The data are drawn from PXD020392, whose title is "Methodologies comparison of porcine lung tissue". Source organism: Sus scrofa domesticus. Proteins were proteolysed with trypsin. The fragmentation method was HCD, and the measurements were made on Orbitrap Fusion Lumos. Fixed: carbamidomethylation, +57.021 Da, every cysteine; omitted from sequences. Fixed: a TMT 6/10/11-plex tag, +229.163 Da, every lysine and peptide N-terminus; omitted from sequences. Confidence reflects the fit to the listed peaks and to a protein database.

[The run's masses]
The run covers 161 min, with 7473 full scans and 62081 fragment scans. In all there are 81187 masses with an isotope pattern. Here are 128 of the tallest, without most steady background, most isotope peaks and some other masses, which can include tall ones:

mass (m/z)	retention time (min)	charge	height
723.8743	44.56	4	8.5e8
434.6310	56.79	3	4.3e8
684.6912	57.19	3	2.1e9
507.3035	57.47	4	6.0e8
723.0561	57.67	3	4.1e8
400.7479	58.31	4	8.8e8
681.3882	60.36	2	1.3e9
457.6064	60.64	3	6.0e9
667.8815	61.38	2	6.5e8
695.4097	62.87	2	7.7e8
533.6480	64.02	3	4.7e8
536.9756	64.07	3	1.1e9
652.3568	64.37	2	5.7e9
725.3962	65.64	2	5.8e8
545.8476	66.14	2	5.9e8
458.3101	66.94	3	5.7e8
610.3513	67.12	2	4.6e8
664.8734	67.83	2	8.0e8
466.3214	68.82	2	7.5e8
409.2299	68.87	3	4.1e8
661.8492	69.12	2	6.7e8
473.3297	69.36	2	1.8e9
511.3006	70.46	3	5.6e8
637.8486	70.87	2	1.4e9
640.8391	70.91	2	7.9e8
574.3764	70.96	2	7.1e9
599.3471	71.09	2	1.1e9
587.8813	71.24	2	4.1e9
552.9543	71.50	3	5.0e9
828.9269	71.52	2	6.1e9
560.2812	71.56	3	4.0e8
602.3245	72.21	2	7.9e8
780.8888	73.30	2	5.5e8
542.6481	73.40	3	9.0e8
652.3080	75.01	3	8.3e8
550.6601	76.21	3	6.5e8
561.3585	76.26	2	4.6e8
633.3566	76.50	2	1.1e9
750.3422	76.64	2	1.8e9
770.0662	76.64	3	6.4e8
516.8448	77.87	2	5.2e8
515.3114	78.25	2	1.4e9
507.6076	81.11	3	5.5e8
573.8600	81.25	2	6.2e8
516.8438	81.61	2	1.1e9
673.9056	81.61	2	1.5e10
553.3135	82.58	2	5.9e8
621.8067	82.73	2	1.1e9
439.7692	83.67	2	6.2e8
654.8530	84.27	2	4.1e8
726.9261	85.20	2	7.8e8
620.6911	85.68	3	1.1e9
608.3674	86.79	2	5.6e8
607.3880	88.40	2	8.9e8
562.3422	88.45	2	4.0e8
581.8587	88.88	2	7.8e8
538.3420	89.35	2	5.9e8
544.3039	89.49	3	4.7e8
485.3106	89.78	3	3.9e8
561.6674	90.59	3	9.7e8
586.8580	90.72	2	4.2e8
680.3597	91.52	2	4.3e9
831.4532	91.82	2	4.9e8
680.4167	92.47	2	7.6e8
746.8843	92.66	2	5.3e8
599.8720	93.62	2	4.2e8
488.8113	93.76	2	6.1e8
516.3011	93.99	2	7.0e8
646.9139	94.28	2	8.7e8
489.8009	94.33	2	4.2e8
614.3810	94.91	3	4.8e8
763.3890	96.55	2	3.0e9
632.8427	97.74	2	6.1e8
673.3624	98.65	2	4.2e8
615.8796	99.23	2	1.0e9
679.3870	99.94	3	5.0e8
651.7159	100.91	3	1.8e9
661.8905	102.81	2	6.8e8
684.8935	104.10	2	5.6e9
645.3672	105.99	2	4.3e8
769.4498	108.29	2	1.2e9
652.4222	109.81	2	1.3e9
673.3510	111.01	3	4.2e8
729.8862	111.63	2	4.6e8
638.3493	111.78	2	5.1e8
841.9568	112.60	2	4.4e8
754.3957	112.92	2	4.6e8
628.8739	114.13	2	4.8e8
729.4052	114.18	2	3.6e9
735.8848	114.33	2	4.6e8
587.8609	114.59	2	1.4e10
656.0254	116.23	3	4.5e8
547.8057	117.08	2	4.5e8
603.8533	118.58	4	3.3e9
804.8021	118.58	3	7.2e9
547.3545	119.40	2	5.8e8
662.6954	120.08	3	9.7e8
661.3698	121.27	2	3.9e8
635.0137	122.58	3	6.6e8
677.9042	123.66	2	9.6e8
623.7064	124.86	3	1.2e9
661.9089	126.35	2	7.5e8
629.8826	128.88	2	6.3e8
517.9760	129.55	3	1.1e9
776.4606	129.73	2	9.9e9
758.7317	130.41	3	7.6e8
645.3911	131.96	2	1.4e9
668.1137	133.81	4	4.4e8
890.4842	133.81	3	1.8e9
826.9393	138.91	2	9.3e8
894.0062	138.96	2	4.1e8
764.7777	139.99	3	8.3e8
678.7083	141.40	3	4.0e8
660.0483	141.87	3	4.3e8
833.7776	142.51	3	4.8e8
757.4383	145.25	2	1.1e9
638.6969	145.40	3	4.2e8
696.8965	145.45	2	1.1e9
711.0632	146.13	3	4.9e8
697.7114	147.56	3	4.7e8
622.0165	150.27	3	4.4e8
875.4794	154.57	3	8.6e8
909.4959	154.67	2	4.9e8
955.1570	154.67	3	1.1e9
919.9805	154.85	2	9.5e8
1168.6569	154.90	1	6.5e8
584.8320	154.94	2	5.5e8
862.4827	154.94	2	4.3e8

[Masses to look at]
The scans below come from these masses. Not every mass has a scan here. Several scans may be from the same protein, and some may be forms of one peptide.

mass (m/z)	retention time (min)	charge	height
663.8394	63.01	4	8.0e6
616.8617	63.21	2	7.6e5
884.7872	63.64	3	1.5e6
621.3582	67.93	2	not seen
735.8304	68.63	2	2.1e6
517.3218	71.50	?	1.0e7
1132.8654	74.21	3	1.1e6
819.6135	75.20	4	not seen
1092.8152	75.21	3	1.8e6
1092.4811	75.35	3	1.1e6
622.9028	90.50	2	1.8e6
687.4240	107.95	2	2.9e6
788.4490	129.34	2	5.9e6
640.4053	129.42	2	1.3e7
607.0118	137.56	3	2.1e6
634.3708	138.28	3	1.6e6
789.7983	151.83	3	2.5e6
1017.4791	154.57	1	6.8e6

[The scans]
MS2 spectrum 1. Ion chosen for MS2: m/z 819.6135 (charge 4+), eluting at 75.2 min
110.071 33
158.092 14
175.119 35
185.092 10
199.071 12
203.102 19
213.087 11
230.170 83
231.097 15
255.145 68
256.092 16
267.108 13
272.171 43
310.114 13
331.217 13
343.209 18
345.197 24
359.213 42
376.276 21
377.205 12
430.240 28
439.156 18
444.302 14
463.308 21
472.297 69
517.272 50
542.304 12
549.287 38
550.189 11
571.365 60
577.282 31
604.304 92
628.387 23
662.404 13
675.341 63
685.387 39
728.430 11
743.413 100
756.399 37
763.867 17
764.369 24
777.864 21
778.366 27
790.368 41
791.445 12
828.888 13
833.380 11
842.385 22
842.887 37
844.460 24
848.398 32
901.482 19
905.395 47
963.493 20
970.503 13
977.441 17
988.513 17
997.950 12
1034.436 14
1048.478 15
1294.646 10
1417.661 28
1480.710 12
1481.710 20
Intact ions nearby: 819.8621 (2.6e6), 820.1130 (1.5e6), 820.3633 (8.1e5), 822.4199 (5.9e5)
Interpretation: ELVGDTGSQEGDHEPSGSETEDDASSSAPR, confident, 99%
Fragment ions: 110.071 imm(H); 158.092 y(1)-NH3; 175.119 y(1); 185.092 internal PS; 203.102 internal ET-CO; 213.087 internal ET-H2O; 230.170 cleaved tag; 231.097 internal ET; 255.145 y(2)-NH3; 267.108 internal HE; 272.171 y(2); 310.114 internal GDH; 331.217 a(1); 343.209 y(3); 359.213 b(1); 430.240 y(4); 439.156 internal EGDH; 444.302 a(2); 472.297 b(2); 517.272 y(5); 571.365 b(3); 604.304 y(6); 628.387 b(4); 675.341 y(7); 743.413 b(5); 777.864 b(13)²⁺; 778.366 b(13)²⁺ isotope; 790.368 y(8); 833.380 b(14)-H2O²⁺; 842.385 b(14)²⁺; 842.887 b(14)²⁺ isotope; 844.460 b(6); 901.482 b(7); 905.395 y(9); 970.503 b(8)-H2O; 988.513 b(8); 997.950 b(18)-NH3²⁺; 1034.436 y(10); 1417.661 b(12)

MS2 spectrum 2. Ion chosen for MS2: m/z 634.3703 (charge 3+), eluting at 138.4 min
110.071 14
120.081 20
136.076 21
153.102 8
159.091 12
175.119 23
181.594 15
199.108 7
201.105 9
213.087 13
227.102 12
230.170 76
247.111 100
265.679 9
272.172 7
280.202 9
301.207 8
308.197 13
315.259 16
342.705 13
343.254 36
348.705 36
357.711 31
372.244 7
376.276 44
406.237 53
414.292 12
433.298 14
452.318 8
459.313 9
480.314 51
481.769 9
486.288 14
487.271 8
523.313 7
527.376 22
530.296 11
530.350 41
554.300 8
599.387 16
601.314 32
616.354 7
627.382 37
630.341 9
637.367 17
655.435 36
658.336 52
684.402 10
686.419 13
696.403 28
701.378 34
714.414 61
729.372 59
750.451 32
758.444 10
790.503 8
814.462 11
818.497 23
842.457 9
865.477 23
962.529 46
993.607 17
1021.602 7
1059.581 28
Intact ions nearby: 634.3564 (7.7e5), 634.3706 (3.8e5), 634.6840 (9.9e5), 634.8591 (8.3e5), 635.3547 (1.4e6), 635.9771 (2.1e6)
Interpretation: LALQYVPEPMPGK, confident, 99%
Fragment ions: 136.076 imm(Y); 230.170 cleaved tag; 265.679 y(3)²⁺; 315.259 a(1); 343.254 b(1); 376.276 y(1); 414.292 b(2); 433.298 y(2); 527.376 b(3); 530.350 y(3); 655.435 b(4); 758.444 y(5); 790.503 a(5); 818.497 b(5)

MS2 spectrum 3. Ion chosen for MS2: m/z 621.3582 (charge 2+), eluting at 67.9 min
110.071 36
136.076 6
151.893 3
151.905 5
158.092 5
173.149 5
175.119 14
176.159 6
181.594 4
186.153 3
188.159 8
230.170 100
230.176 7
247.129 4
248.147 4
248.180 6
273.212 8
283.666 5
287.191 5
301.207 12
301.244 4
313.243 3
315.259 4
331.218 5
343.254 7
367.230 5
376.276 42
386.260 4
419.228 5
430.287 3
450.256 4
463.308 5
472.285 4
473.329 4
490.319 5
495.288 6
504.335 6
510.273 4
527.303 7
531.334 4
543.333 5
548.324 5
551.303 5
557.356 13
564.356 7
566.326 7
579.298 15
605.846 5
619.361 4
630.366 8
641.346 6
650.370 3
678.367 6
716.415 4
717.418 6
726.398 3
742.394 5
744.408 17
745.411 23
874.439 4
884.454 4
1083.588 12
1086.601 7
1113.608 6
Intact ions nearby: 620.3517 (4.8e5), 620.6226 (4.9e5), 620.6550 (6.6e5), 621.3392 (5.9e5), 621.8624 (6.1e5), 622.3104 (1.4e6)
Interpretation: GYEVTSK, leaning, 80%
Fragment ions: 136.076 imm(Y); 230.170 cleaved tag; 287.191 b(1); 376.276 y(1); 450.256 b(2); 463.308 y(2); 551.303 a(3); 564.356 y(3); 579.298 b(3); 650.370 a(4); 678.367 b(4)

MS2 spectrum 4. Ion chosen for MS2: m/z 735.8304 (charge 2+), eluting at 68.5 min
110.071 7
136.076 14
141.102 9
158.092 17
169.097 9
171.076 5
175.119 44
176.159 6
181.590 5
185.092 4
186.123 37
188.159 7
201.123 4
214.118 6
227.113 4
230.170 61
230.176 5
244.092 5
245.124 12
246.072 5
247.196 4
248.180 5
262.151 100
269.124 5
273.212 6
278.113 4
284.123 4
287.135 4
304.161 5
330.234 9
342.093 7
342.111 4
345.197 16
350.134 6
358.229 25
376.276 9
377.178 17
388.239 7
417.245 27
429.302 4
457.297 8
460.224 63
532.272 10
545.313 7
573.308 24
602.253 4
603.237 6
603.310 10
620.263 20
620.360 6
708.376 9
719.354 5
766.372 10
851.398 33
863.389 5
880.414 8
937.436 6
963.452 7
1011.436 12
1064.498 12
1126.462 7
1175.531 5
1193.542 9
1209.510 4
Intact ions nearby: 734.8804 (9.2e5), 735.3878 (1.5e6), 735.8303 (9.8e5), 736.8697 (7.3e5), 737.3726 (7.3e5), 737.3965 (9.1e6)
Interpretation: DDLYDQDDSR, confident, 99%
Fragment ions: 136.076 imm(Y); 158.092 y(1)-NH3; 175.119 y(1); 230.170 cleaved tag; 244.092 internal DQ; 245.124 y(2)-NH3; 262.151 y(2); 345.197 b(1); 377.178 y(3); 460.224 b(2); 545.313 a(3); 573.308 b(3); 602.253 y(5)-H2O; 603.237 y(5)-NH3; 620.263 y(5); 851.398 b(5); 1011.436 y(8); 1126.462 y(9); 1209.510 b(8)

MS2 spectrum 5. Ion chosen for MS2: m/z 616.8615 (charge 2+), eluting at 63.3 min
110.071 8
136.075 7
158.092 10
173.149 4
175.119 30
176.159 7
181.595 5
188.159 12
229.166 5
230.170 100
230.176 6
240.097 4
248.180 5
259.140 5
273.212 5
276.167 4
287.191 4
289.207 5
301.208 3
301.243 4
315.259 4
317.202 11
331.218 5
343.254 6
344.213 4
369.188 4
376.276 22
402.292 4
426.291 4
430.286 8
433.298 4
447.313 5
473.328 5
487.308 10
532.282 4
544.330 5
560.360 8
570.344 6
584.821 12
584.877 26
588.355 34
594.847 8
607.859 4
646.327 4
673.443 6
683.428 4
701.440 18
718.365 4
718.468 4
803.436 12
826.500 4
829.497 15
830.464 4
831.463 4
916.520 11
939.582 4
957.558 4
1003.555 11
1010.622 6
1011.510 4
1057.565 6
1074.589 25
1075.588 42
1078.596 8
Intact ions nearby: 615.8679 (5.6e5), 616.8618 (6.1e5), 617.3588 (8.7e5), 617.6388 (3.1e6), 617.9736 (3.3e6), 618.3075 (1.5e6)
Interpretation: SLGTIQQTR, confident, 99%
Fragment ions: 158.092 y(1)-NH3; 175.119 y(1); 230.170 cleaved tag; 259.140 y(2)-NH3; 276.167 y(2); 289.207 a(1); 317.202 b(1); 402.292 a(2); 430.286 b(2); 487.308 b(3); 532.282 y(4); 560.360 a(4); 570.344 b(4)-H2O; 588.355 b(4); 607.859 prec-H2O²⁺; 673.443 a(5); 683.428 b(5)-H2O; 701.440 b(5); 803.436 y(7); 829.497 b(6); 916.520 y(8); 957.558 b(7)

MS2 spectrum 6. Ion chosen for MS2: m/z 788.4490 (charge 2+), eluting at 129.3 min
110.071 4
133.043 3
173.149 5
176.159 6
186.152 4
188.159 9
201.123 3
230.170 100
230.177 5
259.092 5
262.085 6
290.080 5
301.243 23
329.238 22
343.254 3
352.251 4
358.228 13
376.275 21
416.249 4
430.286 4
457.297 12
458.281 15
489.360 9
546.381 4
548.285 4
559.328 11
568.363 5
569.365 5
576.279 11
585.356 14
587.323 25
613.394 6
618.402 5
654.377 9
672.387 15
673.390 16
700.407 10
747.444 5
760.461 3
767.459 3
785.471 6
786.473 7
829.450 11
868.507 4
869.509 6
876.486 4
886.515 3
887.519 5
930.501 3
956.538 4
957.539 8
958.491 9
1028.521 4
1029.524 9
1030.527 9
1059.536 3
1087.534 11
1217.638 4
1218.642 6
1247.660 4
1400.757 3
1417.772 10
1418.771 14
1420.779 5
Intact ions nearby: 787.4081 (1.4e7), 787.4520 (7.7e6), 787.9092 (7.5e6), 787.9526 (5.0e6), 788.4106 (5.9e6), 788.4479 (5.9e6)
Interpretation: VEEIEEELK, confident, 99%
Fragment ions: 230.170 cleaved tag; 301.243 a(1); 329.238 b(1); 376.275 y(1); 430.286 a(2); 458.281 b(2); 489.360 y(2); 559.328 a(3); 587.323 b(3); 618.402 y(3); 700.407 b(4); 747.444 y(4); 829.450 b(5); 876.486 y(5); 930.501 a(6); 958.491 b(6); 1059.536 a(7); 1087.534 b(7); 1247.660 y(8)

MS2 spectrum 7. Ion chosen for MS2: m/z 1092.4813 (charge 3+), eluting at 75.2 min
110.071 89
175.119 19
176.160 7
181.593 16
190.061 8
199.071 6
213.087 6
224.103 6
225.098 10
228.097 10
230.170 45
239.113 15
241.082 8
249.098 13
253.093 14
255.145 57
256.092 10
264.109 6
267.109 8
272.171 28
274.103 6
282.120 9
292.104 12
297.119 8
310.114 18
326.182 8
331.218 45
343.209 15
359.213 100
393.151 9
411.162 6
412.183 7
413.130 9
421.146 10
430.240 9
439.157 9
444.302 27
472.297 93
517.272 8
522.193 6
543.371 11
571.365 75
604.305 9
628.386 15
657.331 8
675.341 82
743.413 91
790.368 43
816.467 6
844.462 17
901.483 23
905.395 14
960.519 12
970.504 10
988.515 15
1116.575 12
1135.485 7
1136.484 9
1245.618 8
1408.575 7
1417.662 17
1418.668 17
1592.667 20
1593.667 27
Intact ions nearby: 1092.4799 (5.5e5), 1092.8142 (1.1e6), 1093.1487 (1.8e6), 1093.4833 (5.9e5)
Same neutral mass as scan 1, in a different charge state and at about the same time. The peaks in common include scan 1's y(2), y(3), y(4), y(5), y(6), y(7), y(8) and y(9).
Interpretation: ELVGDTGSQEGDHEPSGSETEDDASSSAPR, confident, 99%
Fragment ions: 110.071 imm(H); 175.119 y(1); 225.098 internal DH-CO; 230.170 cleaved tag; 239.113 internal HE-CO; 249.098 internal HE-H2O; 253.093 internal DH; 255.145 y(2)-NH3; 256.092 internal GDT-H2O; 267.109 internal HE; 272.171 y(2); 274.103 internal GDT; 310.114 internal GDH; 326.182 y(3)-NH3; 331.218 a(1); 343.209 y(3); 359.213 b(1); 430.240 y(4); 439.157 internal EGDH; 444.302 a(2); 472.297 b(2); 517.272 y(5); 543.371 a(3); 571.365 b(3); 604.305 y(6); 628.386 b(4); 657.331 y(7)-H2O; 675.341 y(7); 743.413 b(5); 790.368 y(8); 816.467 a(6); 844.462 b(6); 901.483 b(7); 905.395 y(9); 960.519 a(8); 970.504 b(8)-H2O; 988.515 b(8); 1116.575 b(9); 1135.485 y(11); 1136.484 y(11) isotope; 1245.618 b(10); 1408.575 y(14); 1417.662 b(12); 1418.668 b(12) isotope; 1592.667 y(16); 1593.667 y(16) isotope

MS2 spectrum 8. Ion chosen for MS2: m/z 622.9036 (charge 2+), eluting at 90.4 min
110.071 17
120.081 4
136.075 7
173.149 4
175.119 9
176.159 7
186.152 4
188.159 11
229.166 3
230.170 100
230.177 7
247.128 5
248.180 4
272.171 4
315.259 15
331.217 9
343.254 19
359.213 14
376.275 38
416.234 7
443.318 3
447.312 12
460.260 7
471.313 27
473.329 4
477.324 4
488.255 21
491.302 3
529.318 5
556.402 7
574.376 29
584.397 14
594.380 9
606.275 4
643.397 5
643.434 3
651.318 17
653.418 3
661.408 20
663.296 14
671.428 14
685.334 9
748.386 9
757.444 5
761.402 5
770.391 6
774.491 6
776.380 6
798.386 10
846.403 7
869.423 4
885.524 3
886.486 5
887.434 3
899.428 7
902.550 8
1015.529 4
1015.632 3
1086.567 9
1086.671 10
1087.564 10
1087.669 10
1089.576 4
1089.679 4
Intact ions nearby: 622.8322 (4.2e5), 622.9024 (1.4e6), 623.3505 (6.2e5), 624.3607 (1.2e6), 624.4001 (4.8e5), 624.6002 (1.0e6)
Interpretation: IQLSPTK, fairly confident, 95%
Fragment ions: 230.170 cleaved tag; 315.259 a(1); 343.254 b(1); 376.275 y(1); 443.318 a(2); 471.313 b(2); 477.324 y(2); 556.402 a(3); 574.376 y(3); 584.397 b(3); 643.397 y(4)-H2O; 643.434 a(4); 653.418 b(4)-H2O; 661.408 y(4); 671.428 b(4); 774.491 y(5); 885.524 y(6)-NH3; 902.550 y(6)

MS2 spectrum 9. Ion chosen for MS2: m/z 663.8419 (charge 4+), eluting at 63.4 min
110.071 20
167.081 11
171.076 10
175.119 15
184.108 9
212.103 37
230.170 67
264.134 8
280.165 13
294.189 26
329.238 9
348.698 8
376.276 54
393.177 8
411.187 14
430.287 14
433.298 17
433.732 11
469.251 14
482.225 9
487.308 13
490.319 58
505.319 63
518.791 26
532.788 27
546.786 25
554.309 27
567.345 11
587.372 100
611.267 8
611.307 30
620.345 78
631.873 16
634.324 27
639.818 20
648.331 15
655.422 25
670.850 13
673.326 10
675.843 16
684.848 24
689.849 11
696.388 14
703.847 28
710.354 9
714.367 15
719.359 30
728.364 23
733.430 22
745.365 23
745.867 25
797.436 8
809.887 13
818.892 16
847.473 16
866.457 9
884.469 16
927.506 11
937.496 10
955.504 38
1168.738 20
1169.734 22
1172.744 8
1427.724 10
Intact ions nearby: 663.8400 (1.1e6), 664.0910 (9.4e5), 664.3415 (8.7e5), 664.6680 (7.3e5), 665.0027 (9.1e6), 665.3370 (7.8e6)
Interpretation: ERPQPAQACTSPPSEAEPGGK, fairly confident, 90%
Fragment ions: 212.103 internal PGG; 230.170 cleaved tag; 294.189 y(4)²⁺; 376.276 y(1); 411.187 internal PPSE; 433.298 y(2); 482.225 internal PPSEA; 490.319 y(3); 518.791 b(7)²⁺; 554.309 b(8)²⁺; 587.372 y(4); 611.267 internal PPSEAE; 634.324 b(9)²⁺; 675.843 b(10)-H2O²⁺; 684.848 b(10)²⁺; 719.359 b(11)-H2O²⁺; 728.364 b(11)²⁺
Another precursor seems to contribute: VTHETSAHEGQTEAPNIDEK, charge 4, m/z 663.59; its peaks: 430.287 b(2); 505.319 y(2); 567.345 b(3); 620.345 y(3); 696.388 b(4); 733.430 y(4); 797.436 b(5); 847.473 y(5); 884.469 b(6); 955.504 b(7)

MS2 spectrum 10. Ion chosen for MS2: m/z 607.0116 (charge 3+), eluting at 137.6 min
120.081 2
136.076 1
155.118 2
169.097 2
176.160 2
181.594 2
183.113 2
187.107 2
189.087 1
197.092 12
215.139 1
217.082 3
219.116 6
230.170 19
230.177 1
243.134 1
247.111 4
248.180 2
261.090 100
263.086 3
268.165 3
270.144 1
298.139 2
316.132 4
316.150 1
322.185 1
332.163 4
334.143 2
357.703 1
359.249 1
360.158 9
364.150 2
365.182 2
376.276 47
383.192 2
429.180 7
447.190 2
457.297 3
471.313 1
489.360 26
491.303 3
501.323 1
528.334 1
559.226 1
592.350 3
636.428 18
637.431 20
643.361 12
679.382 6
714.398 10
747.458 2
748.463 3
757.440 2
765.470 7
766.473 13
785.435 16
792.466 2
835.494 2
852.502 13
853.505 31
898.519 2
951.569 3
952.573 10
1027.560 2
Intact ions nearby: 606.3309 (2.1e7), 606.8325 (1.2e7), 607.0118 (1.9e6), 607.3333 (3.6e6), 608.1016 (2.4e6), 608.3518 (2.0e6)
Interpretation: NLADAAIEISTDK, confident, 99%
Fragment ions: 230.170 cleaved tag; 359.249 y(1)-NH3; 376.276 y(1); 457.297 b(2); 491.303 y(2); 528.334 b(3); 592.350 y(3); 643.361 b(4); 679.382 y(4); 714.398 b(5); 757.440 a(6); 785.435 b(6); 792.466 y(5); 898.519 b(7); 1027.560 b(8)

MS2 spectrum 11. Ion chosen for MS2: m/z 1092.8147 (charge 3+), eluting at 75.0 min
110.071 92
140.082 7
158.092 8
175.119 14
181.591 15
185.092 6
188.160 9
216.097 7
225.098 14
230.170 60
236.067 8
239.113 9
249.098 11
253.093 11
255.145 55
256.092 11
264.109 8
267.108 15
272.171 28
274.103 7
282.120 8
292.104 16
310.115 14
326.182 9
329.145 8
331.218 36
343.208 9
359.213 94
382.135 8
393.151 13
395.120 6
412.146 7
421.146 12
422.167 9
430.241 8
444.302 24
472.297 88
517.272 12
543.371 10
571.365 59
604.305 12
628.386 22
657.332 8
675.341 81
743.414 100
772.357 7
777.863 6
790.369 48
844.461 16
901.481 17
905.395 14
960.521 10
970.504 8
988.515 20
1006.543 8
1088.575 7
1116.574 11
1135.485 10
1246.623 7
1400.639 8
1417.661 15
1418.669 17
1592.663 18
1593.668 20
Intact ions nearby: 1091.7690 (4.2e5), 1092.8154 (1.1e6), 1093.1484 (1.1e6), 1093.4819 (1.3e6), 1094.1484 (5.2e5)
Interpretation: ELVGDTGSQEGDHEPSGSETEDDASSSAPR with an M+1 precursor, confident, 99%
Fragment ions: 110.071 imm(H); 158.092 y(1)-NH3; 175.119 y(1); 185.092 internal PS; 216.097 internal SQ; 225.098 internal DH-CO; 230.170 cleaved tag; 239.113 internal HE-CO; 249.098 internal HE-H2O; 253.093 internal DH; 255.145 y(2)-NH3; 256.092 internal GDT-H2O; 267.108 internal HE; 272.171 y(2); 274.103 internal GDT; 310.115 internal GDH; 326.182 y(3)-NH3; 329.145 internal PSGS; 331.218 a(1); 343.208 y(3); 359.213 b(1); 382.135 internal DHE; 430.241 y(4); 444.302 a(2); 472.297 b(2); 517.272 y(5); 543.371 a(3); 571.365 b(3); 604.305 y(6); 628.386 b(4); 657.332 y(7)-H2O; 675.341 y(7); 743.414 b(5); 772.357 y(8)-H2O; 777.863 b(13)²⁺; 790.369 y(8); 844.461 b(6); 901.481 b(7); 905.395 y(9); 960.521 a(8); 970.504 b(8)-H2O; 988.515 b(8); 1088.575 a(9); 1116.574 b(9); 1135.485 y(11); 1400.639 b(12)-NH3; 1417.661 b(12); 1418.669 b(12) isotope; 1592.663 y(16); 1593.668 y(16) isotope

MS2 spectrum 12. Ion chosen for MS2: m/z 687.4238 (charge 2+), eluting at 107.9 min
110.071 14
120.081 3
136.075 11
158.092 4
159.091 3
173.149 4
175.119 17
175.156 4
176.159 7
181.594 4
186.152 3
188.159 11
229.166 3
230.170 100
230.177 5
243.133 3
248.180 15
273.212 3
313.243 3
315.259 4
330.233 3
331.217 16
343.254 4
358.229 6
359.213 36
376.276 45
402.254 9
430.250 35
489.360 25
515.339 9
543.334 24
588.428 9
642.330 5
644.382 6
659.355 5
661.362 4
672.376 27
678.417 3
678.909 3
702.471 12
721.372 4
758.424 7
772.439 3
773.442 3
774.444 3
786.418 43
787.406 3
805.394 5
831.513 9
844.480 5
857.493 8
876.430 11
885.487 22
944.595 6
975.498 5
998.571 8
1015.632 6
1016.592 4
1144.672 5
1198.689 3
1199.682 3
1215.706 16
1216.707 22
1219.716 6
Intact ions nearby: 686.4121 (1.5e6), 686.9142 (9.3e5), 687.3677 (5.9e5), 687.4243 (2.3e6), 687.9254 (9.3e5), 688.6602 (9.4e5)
Interpretation: EALENVIK, confident, 99%
Fragment ions: 230.170 cleaved tag; 243.133 internal LE; 331.217 a(1); 359.213 b(1); 376.276 y(1); 402.254 a(2); 430.250 b(2); 489.360 y(2); 515.339 a(3); 543.334 b(3); 588.428 y(3); 644.382 a(4); 672.376 b(4); 678.417 prec-H2O²⁺; 678.909 prec-NH3²⁺; 702.471 y(4); 758.424 a(5); 786.418 b(5); 831.513 y(5); 857.493 a(6); 885.487 b(6); 944.595 y(6); 998.571 b(7); 1015.632 y(7)

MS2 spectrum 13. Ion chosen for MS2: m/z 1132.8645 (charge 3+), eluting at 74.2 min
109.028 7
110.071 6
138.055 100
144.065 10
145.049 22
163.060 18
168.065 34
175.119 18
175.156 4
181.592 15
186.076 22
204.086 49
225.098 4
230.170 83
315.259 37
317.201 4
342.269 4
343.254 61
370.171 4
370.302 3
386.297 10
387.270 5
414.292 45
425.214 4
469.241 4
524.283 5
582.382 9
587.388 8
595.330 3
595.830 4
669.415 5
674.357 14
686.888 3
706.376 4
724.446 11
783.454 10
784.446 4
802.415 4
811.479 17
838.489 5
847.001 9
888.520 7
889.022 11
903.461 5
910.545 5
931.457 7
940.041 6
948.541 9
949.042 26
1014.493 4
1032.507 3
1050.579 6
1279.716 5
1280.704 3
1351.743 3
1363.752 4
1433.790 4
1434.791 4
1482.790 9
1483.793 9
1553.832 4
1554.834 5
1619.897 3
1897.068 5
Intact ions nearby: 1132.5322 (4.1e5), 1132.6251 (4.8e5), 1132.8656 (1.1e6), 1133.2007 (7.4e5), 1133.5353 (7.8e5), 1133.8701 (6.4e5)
Interpretation: no confident match

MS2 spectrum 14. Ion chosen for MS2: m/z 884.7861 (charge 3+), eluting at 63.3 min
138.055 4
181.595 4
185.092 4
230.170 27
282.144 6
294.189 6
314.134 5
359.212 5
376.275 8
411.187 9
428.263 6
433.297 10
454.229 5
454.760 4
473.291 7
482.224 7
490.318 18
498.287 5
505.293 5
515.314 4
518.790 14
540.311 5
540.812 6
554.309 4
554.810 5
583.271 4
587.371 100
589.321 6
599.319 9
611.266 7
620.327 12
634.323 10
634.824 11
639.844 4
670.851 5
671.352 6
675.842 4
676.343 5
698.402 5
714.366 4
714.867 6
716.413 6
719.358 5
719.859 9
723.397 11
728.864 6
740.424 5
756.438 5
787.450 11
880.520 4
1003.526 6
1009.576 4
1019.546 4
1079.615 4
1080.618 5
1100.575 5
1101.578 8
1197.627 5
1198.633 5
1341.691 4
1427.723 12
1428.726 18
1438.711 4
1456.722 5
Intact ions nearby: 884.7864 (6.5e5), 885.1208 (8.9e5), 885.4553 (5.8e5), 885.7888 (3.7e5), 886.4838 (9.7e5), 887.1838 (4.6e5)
The same neutral mass as scan 9, in a different charge state and at about the same time. Shared peaks include that scan's b(7)²⁺, b(8)²⁺, b(9)²⁺, y(1), y(2), y(3), y(4) and y(4)²⁺.
Interpretation: ERPQPAQACTSPPSEAEPGGK, confident, 99%
Fragment ions: 185.092 internal SP; 230.170 cleaved tag; 282.144 internal SPP; 294.189 y(4)²⁺; 314.134 internal PSE; 359.212 b(1); 376.275 y(1); 411.187 internal PPSE; 433.297 y(2); 454.760 b(6)²⁺; 473.291 y(3)-NH3; 482.224 internal PPSEA; 490.318 y(3); 498.287 b(2)-NH3; 515.314 b(2); 518.790 b(7)²⁺; 554.309 b(8)²⁺; 554.810 b(8)²⁺ isotope; 587.371 y(4); 599.319 y(10)²⁺; 611.266 internal PPSEAE; 634.323 b(9)²⁺; 634.824 b(9)²⁺ isotope; 675.842 b(10)-H2O²⁺; 676.343 b(10)-H2O²⁺ isotope; 698.402 y(5)-H2O; 716.413 y(5); 719.358 b(11)-H2O²⁺; 723.397 b(4)-NH3; 740.424 b(4); 787.450 y(6); 1003.526 y(8); 1019.546 b(7)-NH3; 1100.575 y(9); 1197.627 y(10); 1198.633 y(10) isotope

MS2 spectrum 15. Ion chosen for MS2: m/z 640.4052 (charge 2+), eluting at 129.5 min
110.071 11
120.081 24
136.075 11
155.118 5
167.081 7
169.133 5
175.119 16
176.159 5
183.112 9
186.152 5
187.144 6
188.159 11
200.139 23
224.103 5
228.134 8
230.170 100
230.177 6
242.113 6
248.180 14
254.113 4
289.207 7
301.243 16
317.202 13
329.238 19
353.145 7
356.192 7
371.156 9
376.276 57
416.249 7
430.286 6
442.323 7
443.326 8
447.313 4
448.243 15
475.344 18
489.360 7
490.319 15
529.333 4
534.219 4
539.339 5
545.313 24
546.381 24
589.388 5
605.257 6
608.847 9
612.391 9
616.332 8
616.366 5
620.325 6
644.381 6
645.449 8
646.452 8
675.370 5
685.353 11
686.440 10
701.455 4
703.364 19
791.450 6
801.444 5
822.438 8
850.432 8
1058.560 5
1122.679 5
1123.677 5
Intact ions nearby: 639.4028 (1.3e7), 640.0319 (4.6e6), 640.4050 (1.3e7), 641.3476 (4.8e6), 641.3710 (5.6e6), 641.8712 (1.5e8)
Interpretation: SLDVFIK, confident, 98%
Fragment ions: 120.081 imm(F); 230.170 cleaved tag; 289.207 a(1); 317.202 b(1); 376.276 y(1); 430.286 b(2); 489.360 y(2); 545.313 b(3); 644.381 b(4); 791.450 b(5)

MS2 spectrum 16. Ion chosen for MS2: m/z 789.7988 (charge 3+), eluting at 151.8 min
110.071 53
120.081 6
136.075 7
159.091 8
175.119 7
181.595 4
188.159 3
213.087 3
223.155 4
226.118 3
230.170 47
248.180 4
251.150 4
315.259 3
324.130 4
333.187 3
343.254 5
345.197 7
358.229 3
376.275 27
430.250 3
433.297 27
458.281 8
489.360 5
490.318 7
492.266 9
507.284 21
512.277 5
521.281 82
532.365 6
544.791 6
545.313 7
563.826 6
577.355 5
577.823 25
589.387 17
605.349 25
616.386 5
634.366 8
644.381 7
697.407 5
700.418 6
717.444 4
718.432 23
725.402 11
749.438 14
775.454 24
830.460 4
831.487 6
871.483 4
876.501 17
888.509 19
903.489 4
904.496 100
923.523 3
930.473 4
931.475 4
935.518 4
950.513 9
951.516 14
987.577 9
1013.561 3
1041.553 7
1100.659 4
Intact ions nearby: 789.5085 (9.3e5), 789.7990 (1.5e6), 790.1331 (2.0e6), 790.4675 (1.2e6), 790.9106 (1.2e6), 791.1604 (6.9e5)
Interpretation: DFLLGEHLLLVGNQGVGK, confident, 99%
Fragment ions: 110.071 imm(H); 120.081 imm(F); 223.155 internal HL-CO; 230.170 cleaved tag; 251.150 internal HL; 324.130 internal GEH; 345.197 b(1); 376.275 y(1); 433.297 y(2); 492.266 b(2); 512.277 b(7)-H2O²⁺; 521.281 b(7)²⁺; 532.365 y(3); 577.355 a(3); 577.823 b(8)²⁺; 589.387 y(4); 605.349 b(3); 634.366 b(9)²⁺; 700.418 b(4)-H2O; 717.444 y(5); 718.432 b(4); 775.454 b(5); 831.487 y(6); 871.483 y(7)-NH3; 876.501 a(6); 888.509 y(7); 904.496 b(6); 987.577 y(8); 1013.561 a(7); 1041.553 b(7); 1100.659 y(9)
Another precursor seems to contribute: IDSVWPFEK, charge 2, m/z 789.95; its peaks: 458.281 b(2); 545.313 b(3); 644.381 b(4); 749.438 y(4); 830.460 b(5); 935.518 y(5)

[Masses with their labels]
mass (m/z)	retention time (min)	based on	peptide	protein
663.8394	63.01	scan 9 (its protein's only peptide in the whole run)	ERPQPAQACTSPPSEAEPGGK	DUF4706 domain-containing protein (A0A8D0MAH4) (rests on one peptide)
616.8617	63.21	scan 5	SLGTIQQTR	HEAT repeat-containing protein 1 (A0A480TPM0)
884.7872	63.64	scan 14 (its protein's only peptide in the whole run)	ERPQPAQACTSPPSEAEPGGK	DUF4706 domain-containing protein (A0A8D0MAH4) (rests on one peptide)
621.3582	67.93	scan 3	GYEVTSK (uncertain)	COL21A1, if the peptide is right
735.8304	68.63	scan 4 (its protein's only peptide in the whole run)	DDLYDQDDSR	LSR (rests on one peptide)
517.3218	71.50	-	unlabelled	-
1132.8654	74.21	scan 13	unlabelled	-
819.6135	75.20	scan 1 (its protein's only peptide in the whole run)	ELVGDTGSQEGDHEPSGSETEDDASSSAPR	Small integral membrane protein 13 (A0A4X1SFZ8) (rests on one peptide)
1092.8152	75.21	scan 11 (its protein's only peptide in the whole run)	ELVGDTGSQEGDHEPSGSETEDDASSSAPR with an M+1 precursor	Small integral membrane protein 13 (A0A4X1SFZ8) (rests on one peptide)
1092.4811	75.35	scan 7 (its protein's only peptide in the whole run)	ELVGDTGSQEGDHEPSGSETEDDASSSAPR	Small integral membrane protein 13 (A0A4X1SFZ8) (rests on one peptide)
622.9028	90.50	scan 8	IQLSPTK	COL21A1
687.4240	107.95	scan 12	EALENVIK	HEAT repeat-containing protein 1 (A0A480TPM0)
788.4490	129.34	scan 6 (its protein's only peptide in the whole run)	VEEIEEELK	Arylamine N-acetyltransferase 1 (A0A8D1Z5J1) (rests on one peptide)
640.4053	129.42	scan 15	SLDVFIK	HEAT repeat-containing protein 1 (A0A480TPM0)
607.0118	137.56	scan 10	NLADAAIEISTDK	von Willebrand factor A domain-containing protein 8 (A0A8D1FMQ3)
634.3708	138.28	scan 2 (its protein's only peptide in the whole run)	LALQYVPEPMPGK	SYTL2 (rests on one peptide)
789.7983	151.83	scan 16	DFLLGEHLLLVGNQGVGK	von Willebrand factor A domain-containing protein 8 (A0A8D1FMQ3)
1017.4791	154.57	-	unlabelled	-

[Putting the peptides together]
- Scans 5, 12 and 15: 3 peptides of HEAT repeat-containing protein 1 (A0A480TPM0). These scans cover residues 642-649, 1081-1087 and 1173-1181 of its 2142 residues.
- Scans 10 and 16: 2 peptides of von Willebrand factor A domain-containing protein 8 (A0A8D1FMQ3). These scans cover residues 695-707 and 764-781 of its 2192 residues.